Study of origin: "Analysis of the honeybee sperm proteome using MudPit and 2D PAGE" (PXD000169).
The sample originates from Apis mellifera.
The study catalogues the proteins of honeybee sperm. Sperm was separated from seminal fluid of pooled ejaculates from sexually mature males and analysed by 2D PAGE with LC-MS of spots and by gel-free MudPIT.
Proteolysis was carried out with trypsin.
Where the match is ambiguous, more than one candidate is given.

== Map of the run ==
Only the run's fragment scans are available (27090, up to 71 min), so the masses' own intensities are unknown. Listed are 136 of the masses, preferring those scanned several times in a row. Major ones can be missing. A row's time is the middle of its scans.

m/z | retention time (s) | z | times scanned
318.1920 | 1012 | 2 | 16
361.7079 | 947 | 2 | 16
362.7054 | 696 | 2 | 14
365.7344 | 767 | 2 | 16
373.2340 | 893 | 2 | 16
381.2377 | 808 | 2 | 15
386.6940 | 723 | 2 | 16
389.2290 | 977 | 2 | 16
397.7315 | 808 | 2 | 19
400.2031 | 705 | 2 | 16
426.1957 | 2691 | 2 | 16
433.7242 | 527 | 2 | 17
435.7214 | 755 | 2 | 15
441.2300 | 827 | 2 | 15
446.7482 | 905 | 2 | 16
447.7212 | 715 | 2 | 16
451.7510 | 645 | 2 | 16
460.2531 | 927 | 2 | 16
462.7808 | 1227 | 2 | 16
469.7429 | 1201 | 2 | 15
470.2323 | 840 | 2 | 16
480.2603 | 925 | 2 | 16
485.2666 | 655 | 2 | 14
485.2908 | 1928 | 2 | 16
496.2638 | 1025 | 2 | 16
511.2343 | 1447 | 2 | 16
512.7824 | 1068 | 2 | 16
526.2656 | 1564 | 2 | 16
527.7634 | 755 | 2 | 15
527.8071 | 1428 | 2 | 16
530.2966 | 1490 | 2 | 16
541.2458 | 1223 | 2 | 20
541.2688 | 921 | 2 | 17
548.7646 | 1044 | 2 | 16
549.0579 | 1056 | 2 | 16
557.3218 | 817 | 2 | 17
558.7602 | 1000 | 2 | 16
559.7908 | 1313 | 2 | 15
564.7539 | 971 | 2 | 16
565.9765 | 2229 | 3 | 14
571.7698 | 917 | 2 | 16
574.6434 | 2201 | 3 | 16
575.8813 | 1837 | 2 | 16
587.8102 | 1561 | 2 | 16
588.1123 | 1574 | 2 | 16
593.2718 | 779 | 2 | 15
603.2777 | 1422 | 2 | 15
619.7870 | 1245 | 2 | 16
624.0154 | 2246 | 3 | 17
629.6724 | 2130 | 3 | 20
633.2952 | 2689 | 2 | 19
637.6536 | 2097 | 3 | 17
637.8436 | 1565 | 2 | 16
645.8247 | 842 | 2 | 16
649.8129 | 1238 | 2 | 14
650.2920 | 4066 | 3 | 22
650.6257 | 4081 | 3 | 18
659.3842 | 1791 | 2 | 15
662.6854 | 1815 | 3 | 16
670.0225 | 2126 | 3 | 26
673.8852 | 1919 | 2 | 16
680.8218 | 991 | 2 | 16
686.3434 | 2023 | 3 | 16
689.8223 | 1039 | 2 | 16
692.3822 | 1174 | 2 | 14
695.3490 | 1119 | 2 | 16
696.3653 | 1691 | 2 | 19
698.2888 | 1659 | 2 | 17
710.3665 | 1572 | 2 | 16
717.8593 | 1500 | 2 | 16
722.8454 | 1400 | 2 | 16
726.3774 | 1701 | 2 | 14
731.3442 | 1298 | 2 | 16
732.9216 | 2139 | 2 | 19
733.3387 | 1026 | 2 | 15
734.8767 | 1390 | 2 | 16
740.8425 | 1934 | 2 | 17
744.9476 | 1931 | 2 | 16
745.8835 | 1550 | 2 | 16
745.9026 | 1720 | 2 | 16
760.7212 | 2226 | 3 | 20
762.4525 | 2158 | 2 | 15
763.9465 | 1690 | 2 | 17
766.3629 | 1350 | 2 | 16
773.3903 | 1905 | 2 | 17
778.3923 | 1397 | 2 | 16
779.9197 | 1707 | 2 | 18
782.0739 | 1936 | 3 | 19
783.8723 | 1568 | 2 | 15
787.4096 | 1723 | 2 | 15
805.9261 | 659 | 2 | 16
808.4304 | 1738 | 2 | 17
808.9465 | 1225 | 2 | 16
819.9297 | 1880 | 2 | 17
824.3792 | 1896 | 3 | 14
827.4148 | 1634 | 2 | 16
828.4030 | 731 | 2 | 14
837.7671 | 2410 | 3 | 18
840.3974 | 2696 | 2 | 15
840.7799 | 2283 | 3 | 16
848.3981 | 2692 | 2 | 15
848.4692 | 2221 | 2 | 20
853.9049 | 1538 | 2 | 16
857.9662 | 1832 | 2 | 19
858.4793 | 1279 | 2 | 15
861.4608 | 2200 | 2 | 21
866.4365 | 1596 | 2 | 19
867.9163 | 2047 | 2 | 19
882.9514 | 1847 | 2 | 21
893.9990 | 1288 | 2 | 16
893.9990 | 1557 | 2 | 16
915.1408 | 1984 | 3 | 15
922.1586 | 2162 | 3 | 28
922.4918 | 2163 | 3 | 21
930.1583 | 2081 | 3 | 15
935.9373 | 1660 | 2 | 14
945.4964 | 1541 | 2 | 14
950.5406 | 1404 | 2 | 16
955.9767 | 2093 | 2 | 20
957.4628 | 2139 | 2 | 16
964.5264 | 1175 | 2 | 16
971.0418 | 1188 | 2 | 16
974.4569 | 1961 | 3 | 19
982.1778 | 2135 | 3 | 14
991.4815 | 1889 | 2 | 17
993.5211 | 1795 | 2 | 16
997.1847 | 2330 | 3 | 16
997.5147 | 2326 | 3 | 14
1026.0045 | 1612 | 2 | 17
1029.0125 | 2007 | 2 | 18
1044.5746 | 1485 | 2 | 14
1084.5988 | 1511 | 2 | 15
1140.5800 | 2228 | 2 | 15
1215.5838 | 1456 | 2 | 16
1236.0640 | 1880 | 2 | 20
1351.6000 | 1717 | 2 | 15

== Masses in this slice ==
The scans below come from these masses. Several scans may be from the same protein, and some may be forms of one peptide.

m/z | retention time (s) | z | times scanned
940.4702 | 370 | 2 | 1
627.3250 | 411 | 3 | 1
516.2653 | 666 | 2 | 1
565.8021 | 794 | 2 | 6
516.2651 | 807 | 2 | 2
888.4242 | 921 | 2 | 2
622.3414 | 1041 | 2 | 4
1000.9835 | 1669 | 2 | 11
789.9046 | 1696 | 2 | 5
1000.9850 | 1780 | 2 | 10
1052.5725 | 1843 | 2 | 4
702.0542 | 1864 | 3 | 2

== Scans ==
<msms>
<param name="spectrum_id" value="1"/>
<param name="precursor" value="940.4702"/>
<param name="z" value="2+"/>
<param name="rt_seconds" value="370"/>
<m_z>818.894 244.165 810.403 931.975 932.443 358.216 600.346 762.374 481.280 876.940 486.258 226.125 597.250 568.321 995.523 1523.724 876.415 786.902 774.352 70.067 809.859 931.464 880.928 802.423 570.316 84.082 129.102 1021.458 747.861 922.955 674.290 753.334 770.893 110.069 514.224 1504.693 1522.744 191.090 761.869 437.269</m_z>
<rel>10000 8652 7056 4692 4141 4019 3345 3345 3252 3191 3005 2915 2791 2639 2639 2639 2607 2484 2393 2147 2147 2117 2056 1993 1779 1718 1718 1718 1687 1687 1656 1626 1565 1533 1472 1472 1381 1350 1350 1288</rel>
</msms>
Marked peaks: 70.07 -> imm. P, 84.08 -> imm. K-17, 110.07 -> imm. H, 129.10 -> y1-18, 244.17 -> y2, 358.22 -> y3, 481.28 -> b4, 568.32 -> b5, 600.35 -> y5, 747.86 -> y13-18^2, 761.87 -> b13^2, 802.42 -> b7, 810.40 -> b14-17^2, 818.89 -> b14^2, 931.46 -> p-18^2, 931.98 -> p-17^2, 1504.69 -> b13-18, 1522.74 -> b13
Leading candidate: RNPISPHGYEENKNPK
Confidence: fairly high, 90%
Source protein: Uncharacterized protein LOC100578821 (LOC100578821, A0A7M7L5B8)

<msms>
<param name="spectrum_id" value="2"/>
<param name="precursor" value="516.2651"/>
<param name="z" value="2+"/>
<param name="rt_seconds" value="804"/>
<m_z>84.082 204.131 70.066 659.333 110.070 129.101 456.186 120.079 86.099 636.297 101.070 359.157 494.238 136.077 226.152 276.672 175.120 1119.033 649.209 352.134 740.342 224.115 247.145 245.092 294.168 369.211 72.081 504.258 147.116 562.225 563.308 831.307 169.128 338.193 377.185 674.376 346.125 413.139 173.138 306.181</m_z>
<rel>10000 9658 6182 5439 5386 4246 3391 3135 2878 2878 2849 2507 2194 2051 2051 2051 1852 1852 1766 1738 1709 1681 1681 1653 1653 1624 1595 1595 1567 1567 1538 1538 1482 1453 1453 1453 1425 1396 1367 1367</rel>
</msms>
Marked peaks: 70.07 -> imm. P, 84.08 -> imm. K-17, 120.08 -> imm. F, 129.10 -> y1-18, 147.12 -> y1, 204.13 -> y2, 226.15 -> b2, 359.16 -> y4-17, 456.19 -> PWGD internal, 659.33 -> y6
Leading candidate: KPFPWGDGK
Confidence: high, 99%
Source protein: Uncharacterized protein LOC100578821 (LOC100578821, A0A7M7L5B8)

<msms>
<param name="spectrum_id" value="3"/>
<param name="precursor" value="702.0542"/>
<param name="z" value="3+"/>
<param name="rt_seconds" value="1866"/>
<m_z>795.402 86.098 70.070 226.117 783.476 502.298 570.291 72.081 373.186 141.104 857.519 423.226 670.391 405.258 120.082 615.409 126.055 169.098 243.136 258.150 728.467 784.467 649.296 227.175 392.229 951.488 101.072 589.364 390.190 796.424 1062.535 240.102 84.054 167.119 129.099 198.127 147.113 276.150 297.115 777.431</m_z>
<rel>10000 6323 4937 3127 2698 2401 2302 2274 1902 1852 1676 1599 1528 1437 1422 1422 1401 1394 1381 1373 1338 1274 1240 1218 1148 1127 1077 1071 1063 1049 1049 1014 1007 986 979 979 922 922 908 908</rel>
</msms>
Marked peaks: 72.08 -> imm. V, 86.10 -> imm. L/I, 101.07 -> imm. Q, 120.08 -> imm. F, 129.10 -> y1-18, 141.10 -> a2, 147.11 -> y1, 169.10 -> b2, 198.13 -> PQ-28 internal, 226.12 -> PQ internal, 227.18 -> IL internal, 243.14 -> LE internal, 258.15 -> y2-18, 276.15 -> y2, 373.19 -> PQF internal, 423.23 -> y3, 502.30 -> PPPPI internal, 570.29 -> y4, 649.30 -> PQFFE internal, 670.39 -> b7, 783.48 -> b8, 784.47 -> b8 iso1, 795.40 -> y6, 951.49 -> y8, 1062.54 -> y9-17
Leading candidate: APPPPPILLEQGVPQFFEK
Confidence: high, 99%
Source protein: Uncharacterized protein LOC102654965 (102654965, A0A7M7IKL3)

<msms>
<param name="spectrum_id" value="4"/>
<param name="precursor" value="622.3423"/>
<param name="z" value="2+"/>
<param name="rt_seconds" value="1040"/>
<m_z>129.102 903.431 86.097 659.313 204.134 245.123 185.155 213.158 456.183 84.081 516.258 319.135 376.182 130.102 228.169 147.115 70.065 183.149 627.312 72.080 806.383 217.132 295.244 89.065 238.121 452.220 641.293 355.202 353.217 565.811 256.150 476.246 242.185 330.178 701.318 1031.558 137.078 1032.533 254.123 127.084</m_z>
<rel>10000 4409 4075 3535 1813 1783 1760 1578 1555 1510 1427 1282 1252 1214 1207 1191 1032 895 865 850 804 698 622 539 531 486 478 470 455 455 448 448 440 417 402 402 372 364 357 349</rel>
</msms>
Marked peaks: 70.07 -> imm. P, 72.08 -> imm. V, 84.08 -> imm. K-17, 86.10 -> imm. L/I, 129.10 -> y1-18, 147.12 -> y1, 204.13 -> y2, 213.16 -> b2, 217.13 -> PF-28 internal, 228.17 -> VK internal, 245.12 -> PF internal, 376.18 -> y4, 452.22 -> y8^2, 456.18 -> PWGD internal, 516.26 -> y9^2, 565.81 -> y10^2, 641.29 -> y6-18, 659.31 -> y6, 806.38 -> y7, 903.43 -> y8
Leading candidate: IVKPFPWGDGK
Confidence: high, 99%
Source protein: Uncharacterized protein LOC100578821 (LOC100578821, A0A7M7L5B8)

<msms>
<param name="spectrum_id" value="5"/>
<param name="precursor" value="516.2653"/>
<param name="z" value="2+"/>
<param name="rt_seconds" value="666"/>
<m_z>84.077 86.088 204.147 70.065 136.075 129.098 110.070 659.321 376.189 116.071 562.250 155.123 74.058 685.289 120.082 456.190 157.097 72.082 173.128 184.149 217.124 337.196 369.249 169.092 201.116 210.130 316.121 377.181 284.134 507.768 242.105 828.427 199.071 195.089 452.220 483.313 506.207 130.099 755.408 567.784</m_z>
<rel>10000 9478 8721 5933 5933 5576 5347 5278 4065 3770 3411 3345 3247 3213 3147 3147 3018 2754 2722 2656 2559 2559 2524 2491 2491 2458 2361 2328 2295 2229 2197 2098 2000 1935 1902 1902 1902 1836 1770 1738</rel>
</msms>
Against scan 4, the neutral mass is about 212.15 Da lighter. The peaks in common include that scan's y4, y6 and y8^2.
Marked peaks: 70.07 -> imm. P, 120.08 -> imm. F, 376.19 -> y4, 452.22 -> y8^2, 456.19 -> PWGD internal, 507.77 -> p-17^2, 562.25 -> y5, 659.32 -> y6, 828.43 -> b7
Leading candidate: KPFPWGDGK
Confidence: high, 99%
Source protein: Uncharacterized protein LOC100578821 (LOC100578821, A0A7M7L5B8)

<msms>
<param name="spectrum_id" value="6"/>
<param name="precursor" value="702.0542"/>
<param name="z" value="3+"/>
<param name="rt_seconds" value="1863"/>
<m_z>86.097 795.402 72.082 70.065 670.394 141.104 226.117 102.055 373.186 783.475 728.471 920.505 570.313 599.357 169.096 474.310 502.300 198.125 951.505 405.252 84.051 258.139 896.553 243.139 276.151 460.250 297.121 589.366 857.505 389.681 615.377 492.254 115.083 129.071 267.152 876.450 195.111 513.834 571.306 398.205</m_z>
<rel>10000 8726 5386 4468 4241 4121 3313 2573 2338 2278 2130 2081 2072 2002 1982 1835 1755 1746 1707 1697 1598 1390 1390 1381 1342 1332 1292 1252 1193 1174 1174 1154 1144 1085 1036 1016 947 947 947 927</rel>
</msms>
Same precursor as scan 3 and at about the same time. Shared peaks include scan 3's b2, b7, b8, y2, y6 and y8.
Marked peaks: 70.07 -> imm. P, 72.08 -> imm. V, 86.10 -> imm. L/I, 102.06 -> imm. E, 141.10 -> a2, 169.10 -> b2, 195.11 -> PP internal, 198.13 -> PQ-28 internal, 226.12 -> PQ internal, 258.14 -> y2-18, 276.15 -> y2, 373.19 -> PQF internal, 389.68 -> y6-17^2, 398.21 -> y6^2, 405.25 -> PPPI internal, 460.25 -> b5, 502.30 -> PPPPI internal, 599.36 -> PPPPPI internal, 615.38 -> PPPPIL internal, 670.39 -> b7, 783.48 -> b8, 795.40 -> y6, 876.45 -> y7-18, 896.55 -> b9, 951.51 -> y8
Leading candidate: APPPPPILLEQGVPQFFEK
Confidence: high, 99%
Source protein: Uncharacterized protein LOC102654965 (102654965, A0A7M7IKL3)

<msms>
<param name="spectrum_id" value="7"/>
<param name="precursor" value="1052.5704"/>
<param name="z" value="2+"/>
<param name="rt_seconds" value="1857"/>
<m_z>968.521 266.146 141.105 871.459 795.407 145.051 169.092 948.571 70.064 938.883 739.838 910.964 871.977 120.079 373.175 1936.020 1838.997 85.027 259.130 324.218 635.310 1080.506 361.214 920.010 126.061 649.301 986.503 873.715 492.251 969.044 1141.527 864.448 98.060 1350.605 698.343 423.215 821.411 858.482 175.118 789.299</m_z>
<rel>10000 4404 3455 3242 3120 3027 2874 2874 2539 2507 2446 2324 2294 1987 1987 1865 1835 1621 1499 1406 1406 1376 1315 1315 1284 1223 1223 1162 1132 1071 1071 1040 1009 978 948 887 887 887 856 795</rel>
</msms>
Same neutral mass as scan 3, at another charge and at about the same time. The peaks in common include that scan's b2, y3 and y6.
Marked peaks: 70.06 -> imm. P, 120.08 -> imm. F, 141.11 -> a2, 169.09 -> b2, 259.13 -> y2-17, 266.15 -> b3, 423.22 -> y3, 698.34 -> y5, 795.41 -> y6, 871.46 -> y15^2, 910.96 -> y16-18^2, 920.01 -> y16^2, 968.52 -> y17^2, 1839.00 -> y16, 1936.02 -> y17
Leading candidate: APPPPPILLEQGVPQFFEK
Confidence: fairly high, 90%
Source protein: Uncharacterized protein LOC102654965 (102654965, A0A7M7IKL3)

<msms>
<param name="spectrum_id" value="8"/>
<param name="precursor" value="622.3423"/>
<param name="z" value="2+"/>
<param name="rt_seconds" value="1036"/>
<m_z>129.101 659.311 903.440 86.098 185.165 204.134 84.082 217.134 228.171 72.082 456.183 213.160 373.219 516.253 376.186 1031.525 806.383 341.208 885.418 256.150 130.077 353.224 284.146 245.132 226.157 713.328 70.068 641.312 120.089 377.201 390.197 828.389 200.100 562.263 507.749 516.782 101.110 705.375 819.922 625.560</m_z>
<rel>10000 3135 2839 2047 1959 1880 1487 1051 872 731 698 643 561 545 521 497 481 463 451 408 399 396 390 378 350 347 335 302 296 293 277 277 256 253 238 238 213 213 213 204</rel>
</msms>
Same precursor as scan 4 and at about the same time. Recurring here: that scan's b2, y2, y4, y6, y7 and y8.
Marked peaks: 70.07 -> imm. P, 72.08 -> imm. V, 84.08 -> imm. K-17, 86.10 -> imm. L/I, 101.11 -> imm. K, 129.10 -> y1-18, 185.17 -> a2, 204.13 -> y2, 213.16 -> b2, 217.13 -> PF-28 internal, 226.16 -> KP internal, 228.17 -> VK internal, 245.13 -> PF internal, 373.22 -> KPF internal, 376.19 -> y4, 456.18 -> PWGD internal, 507.75 -> y9-17^2, 562.26 -> y5, 641.31 -> y6-18, 659.31 -> y6, 806.38 -> y7, 885.42 -> y8-18, 903.44 -> y8, 1031.53 -> y9
Leading candidate: IVKPFPWGDGK
Confidence: high, 99%
Source protein: Uncharacterized protein LOC100578821 (LOC100578821, A0A7M7L5B8)

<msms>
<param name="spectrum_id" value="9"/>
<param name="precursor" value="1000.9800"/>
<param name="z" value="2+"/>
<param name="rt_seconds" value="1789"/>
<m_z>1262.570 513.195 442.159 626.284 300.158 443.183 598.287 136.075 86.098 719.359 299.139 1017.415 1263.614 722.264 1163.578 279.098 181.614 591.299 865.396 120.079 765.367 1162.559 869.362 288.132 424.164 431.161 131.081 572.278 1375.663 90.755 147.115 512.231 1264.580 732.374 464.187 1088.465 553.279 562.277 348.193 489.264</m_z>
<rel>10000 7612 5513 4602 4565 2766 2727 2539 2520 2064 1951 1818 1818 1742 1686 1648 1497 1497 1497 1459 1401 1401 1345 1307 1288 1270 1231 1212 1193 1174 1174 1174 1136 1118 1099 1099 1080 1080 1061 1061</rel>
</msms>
Marked peaks: 86.10 -> imm. L/I, 136.08 -> imm. Y, 147.12 -> y1, 279.10 -> b2, 348.19 -> YAL internal, 424.16 -> b3-18, 442.16 -> b3, 513.20 -> b4, 598.29 -> a5, 626.28 -> b5, 765.37 -> y7, 1262.57 -> y11, 1375.66 -> y12
Leading candidate: DYYALIPDWVTTSDDVK
Confidence: fairly high, 90%
Source protein: Uncharacterized protein LOC102654965 (102654965, A0A7M7IKL3)

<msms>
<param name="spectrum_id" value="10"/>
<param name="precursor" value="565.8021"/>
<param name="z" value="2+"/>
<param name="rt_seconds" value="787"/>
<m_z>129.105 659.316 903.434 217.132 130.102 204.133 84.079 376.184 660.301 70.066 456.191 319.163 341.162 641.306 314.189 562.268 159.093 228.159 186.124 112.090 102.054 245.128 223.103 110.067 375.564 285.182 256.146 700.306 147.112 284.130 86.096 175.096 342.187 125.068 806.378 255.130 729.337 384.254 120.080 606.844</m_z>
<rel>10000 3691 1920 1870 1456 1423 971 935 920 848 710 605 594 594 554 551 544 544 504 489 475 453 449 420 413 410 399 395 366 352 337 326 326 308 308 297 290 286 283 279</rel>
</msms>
Against scan 4, the neutral mass is about 113.08 Da lighter. The peaks in common include scan 4's y1, y2, y4, y6, y7 and y8.
Marked peaks: 70.07 -> imm. P, 84.08 -> imm. K-17, 120.08 -> imm. F, 129.11 -> y1-18, 147.11 -> y1, 159.09 -> imm. W, 186.12 -> y2-18, 204.13 -> y2, 285.18 -> b5^2, 319.16 -> y3, 341.16 -> PWG internal, 342.19 -> PFP internal, 376.18 -> y4, 456.19 -> PWGD internal, 562.27 -> y5, 641.31 -> y6-18, 659.32 -> y6, 700.31 -> PFPWGD internal, 806.38 -> y7, 903.43 -> y8
Leading candidate: VKPFPWGDGK
Confidence: high, 99%
Source protein: Uncharacterized protein LOC100578821 (LOC100578821, A0A7M7L5B8)

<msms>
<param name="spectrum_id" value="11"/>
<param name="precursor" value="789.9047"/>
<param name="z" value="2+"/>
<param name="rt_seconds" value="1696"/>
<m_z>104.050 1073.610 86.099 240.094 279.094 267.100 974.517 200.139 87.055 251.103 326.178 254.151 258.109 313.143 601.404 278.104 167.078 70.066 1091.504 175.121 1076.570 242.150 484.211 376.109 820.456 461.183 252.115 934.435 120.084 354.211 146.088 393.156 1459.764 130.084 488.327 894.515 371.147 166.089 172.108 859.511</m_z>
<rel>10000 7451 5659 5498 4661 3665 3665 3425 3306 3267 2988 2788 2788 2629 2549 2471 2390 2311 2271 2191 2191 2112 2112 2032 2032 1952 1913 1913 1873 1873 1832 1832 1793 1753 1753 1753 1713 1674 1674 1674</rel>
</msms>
Marked peaks: 86.10 -> imm. L/I, 87.06 -> imm. N, 175.12 -> y1, 251.10 -> a2, 279.09 -> b2, 376.11 -> b3-17, 393.16 -> b3, 488.33 -> y4, 601.40 -> y5, 859.51 -> y7, 974.52 -> y8, 1073.61 -> y9, 1091.50 -> b9
Leading candidate: DYNIVDEELSILR
Confidence: high, 99%
Source protein: Uncharacterized protein LOC102654965 (102654965, A0A7M7IKL3)

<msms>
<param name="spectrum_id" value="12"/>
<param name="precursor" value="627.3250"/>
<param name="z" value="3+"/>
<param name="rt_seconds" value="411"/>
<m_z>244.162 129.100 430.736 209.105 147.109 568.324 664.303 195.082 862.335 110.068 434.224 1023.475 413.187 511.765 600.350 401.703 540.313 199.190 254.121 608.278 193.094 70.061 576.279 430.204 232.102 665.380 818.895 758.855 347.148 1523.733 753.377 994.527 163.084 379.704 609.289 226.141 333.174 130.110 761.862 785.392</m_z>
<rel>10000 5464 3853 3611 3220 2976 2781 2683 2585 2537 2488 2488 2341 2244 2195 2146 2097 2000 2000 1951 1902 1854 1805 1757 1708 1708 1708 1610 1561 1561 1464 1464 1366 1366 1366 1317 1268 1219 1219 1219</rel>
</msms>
The same neutral mass as scan 1, in a different charge state. Recurring here: that scan's b5, b13^2, b14^2, y2 and y5.
Marked peaks: 129.10 -> y1-18, 147.11 -> y1, 244.16 -> y2, 254.12 -> b2-17, 511.77 -> b9^2, 568.32 -> b5, 576.28 -> b10^2, 600.35 -> y5, 608.28 -> y10^2, 665.38 -> b6, 753.38 -> b13-17^2, 761.86 -> b13^2, 785.39 -> b7-17, 818.90 -> b14^2
Leading candidate: RNPISPHGYEENKNPK
Confidence: fairly high, 90%
Source protein: Uncharacterized protein LOC100578821 (LOC100578821, A0A7M7L5B8)

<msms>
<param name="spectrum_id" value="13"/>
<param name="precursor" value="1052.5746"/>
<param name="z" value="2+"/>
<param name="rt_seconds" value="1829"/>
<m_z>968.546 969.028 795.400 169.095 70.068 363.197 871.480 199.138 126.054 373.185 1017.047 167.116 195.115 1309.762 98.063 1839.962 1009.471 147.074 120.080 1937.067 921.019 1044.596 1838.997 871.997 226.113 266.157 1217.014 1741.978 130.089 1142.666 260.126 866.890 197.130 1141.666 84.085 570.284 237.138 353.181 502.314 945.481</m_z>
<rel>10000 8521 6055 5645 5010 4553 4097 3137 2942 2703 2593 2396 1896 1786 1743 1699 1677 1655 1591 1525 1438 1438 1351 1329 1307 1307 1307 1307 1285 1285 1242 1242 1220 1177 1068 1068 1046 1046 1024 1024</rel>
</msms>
The same neutral mass as scan 3, in a different charge state. Recurring here: that scan's b2, y4 and y6.
Marked peaks: 70.07 -> imm. P, 120.08 -> imm. F, 130.09 -> y1-17, 167.12 -> PP-28 internal, 169.10 -> b2, 195.12 -> PP internal, 197.13 -> VP internal, 226.11 -> PQ internal, 266.16 -> b3, 363.20 -> b4, 373.19 -> PQF internal, 570.28 -> y4, 795.40 -> y6, 871.48 -> y15^2, 968.55 -> y17^2, 1017.05 -> y18^2, 1309.76 -> b13, 1741.98 -> y15, 1839.00 -> y16
Leading candidate: APPPPPILLEQGVPQFFEK
Confidence: fairly high, 90%
Source protein: Uncharacterized protein LOC102654965 (102654965, A0A7M7IKL3)

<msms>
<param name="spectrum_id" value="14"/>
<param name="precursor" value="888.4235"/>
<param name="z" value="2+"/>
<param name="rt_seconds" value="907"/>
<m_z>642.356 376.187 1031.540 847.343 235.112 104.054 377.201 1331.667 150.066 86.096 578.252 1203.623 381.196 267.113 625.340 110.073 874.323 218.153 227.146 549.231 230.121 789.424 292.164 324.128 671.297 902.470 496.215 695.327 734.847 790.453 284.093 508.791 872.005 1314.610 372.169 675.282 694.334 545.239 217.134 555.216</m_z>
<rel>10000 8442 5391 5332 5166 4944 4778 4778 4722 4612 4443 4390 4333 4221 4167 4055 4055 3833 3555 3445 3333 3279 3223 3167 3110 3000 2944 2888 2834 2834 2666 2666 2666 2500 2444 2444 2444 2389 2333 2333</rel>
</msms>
Marked peaks: 86.10 -> imm. L/I, 110.07 -> imm. H, 555.22 -> b5-18, 625.34 -> y5-17, 642.36 -> y5, 734.85 -> y12^2, 789.42 -> y6, 874.32 -> b8, 1031.54 -> y8, 1203.62 -> y10, 1314.61 -> y11-17, 1331.67 -> y11
Leading candidate: GSYHQGDEIFPEQLR
Confidence: high, 99%
Source protein: Uncharacterized protein LOC102654965 (102654965, A0A7M7IKL3)

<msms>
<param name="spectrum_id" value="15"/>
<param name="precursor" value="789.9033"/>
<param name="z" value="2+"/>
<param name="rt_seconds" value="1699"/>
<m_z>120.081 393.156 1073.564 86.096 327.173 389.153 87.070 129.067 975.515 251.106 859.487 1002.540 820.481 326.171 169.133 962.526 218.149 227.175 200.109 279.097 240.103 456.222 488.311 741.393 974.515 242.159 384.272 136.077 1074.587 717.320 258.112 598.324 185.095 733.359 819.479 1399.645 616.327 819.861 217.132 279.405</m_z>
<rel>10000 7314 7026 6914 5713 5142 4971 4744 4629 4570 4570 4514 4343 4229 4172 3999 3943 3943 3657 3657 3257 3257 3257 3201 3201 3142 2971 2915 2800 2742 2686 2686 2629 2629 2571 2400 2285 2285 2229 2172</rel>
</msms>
Same precursor as scan 11 and at about the same time. Shared peaks include that scan's b2, b3 and y8.
Marked peaks: 86.10 -> imm. L/I, 136.08 -> imm. Y, 251.11 -> a2, 279.10 -> b2, 384.27 -> y3-17, 393.16 -> b3, 488.31 -> y4, 859.49 -> y7, 974.52 -> y8, 1073.56 -> y9
Leading candidate: DYNIVDEELSILR
Confidence: high, 99%
Source protein: Uncharacterized protein LOC102654965 (102654965, A0A7M7IKL3)

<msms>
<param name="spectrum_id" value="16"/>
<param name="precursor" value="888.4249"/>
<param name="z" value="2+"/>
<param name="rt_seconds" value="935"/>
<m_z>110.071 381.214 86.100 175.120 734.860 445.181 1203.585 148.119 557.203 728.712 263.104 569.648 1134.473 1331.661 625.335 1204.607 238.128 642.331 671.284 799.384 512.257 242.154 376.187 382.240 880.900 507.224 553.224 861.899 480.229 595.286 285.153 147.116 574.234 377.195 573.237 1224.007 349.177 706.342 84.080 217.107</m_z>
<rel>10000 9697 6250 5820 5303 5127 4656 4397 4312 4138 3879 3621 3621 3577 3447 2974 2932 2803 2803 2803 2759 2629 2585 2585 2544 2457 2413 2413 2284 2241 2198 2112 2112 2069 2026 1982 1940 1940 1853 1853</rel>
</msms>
Marked peaks: 110.07 -> imm. H, 175.12 -> y1, 445.18 -> b4, 573.24 -> b5, 625.34 -> y5-17, 642.33 -> y5, 734.86 -> y12^2, 1134.47 -> b10, 1203.59 -> y10, 1204.61 -> y10 iso1, 1331.66 -> y11
Leading candidate: GSYHQGDEIFPEQLR
Confidence: fairly high, 90%
Source protein: Uncharacterized protein LOC102654965 (102654965, A0A7M7IKL3)

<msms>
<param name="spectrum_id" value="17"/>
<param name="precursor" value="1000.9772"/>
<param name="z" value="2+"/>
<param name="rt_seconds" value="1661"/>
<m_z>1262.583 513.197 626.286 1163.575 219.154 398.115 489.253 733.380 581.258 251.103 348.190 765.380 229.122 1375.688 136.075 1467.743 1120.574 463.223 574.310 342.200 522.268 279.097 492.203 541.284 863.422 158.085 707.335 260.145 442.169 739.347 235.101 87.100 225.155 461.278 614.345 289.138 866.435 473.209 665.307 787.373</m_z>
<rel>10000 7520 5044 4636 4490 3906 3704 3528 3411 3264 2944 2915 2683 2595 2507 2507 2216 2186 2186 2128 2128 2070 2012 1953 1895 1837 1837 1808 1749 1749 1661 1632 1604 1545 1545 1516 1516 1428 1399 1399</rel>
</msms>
The same precursor as scan 9, but 2 min earlier. The peaks in common include scan 9's b2, b3, b4, b5, y7, y11 and y12.
Marked peaks: 136.08 -> imm. Y, 251.10 -> a2, 279.10 -> b2, 348.19 -> YAL internal, 442.17 -> b3, 461.28 -> YALI internal, 513.20 -> b4, 626.29 -> b5, 739.35 -> b6, 765.38 -> y7, 1262.58 -> y11, 1375.69 -> y12
Leading candidate: DYYALIPDWVTTSDDVK
Confidence: fairly high, 90%
Source protein: Uncharacterized protein LOC102654965 (102654965, A0A7M7IKL3)

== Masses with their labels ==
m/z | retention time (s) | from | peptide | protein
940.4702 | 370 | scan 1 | RNPISPHGYEENKNPK | Uncharacterized protein LOC100578821 (A0A7M7L5B8)
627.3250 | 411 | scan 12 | RNPISPHGYEENKNPK | Uncharacterized protein LOC100578821 (A0A7M7L5B8)
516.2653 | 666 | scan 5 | KPFPWGDGK | Uncharacterized protein LOC100578821 (A0A7M7L5B8)
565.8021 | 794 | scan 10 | VKPFPWGDGK | Uncharacterized protein LOC100578821 (A0A7M7L5B8)
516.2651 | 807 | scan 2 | KPFPWGDGK | Uncharacterized protein LOC100578821 (A0A7M7L5B8)
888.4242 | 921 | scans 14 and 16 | GSYHQGDEIFPEQLR | Uncharacterized protein LOC102654965 (A0A7M7IKL3)
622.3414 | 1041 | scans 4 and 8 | IVKPFPWGDGK | Uncharacterized protein LOC100578821 (A0A7M7L5B8)
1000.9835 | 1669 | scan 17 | DYYALIPDWVTTSDDVK | Uncharacterized protein LOC102654965 (A0A7M7IKL3)
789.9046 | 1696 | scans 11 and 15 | DYNIVDEELSILR | Uncharacterized protein LOC102654965 (A0A7M7IKL3)
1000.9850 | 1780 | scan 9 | DYYALIPDWVTTSDDVK | Uncharacterized protein LOC102654965 (A0A7M7IKL3)
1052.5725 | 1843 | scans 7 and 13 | APPPPPILLEQGVPQFFEK | Uncharacterized protein LOC102654965 (A0A7M7IKL3)
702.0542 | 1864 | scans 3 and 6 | APPPPPILLEQGVPQFFEK | Uncharacterized protein LOC102654965 (A0A7M7IKL3)

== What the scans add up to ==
- Scans 1, 2, 4, 5, 8, 10 and 12: 4 peptides of Uncharacterized protein LOC100578821 (LOC100578821, A0A7M7L5B8). These scans cover residues 354-364 and 373-388 of its 390 residues.
- Scans 3, 6, 7, 9, 11, 13, 14, 15, 16 and 17: 4 peptides of Uncharacterized protein LOC102654965 (102654965, A0A7M7IKL3). These scans cover residues 1217-1233, 1310-1324, 1442-1460 and 1580-1592 of its 1799 residues.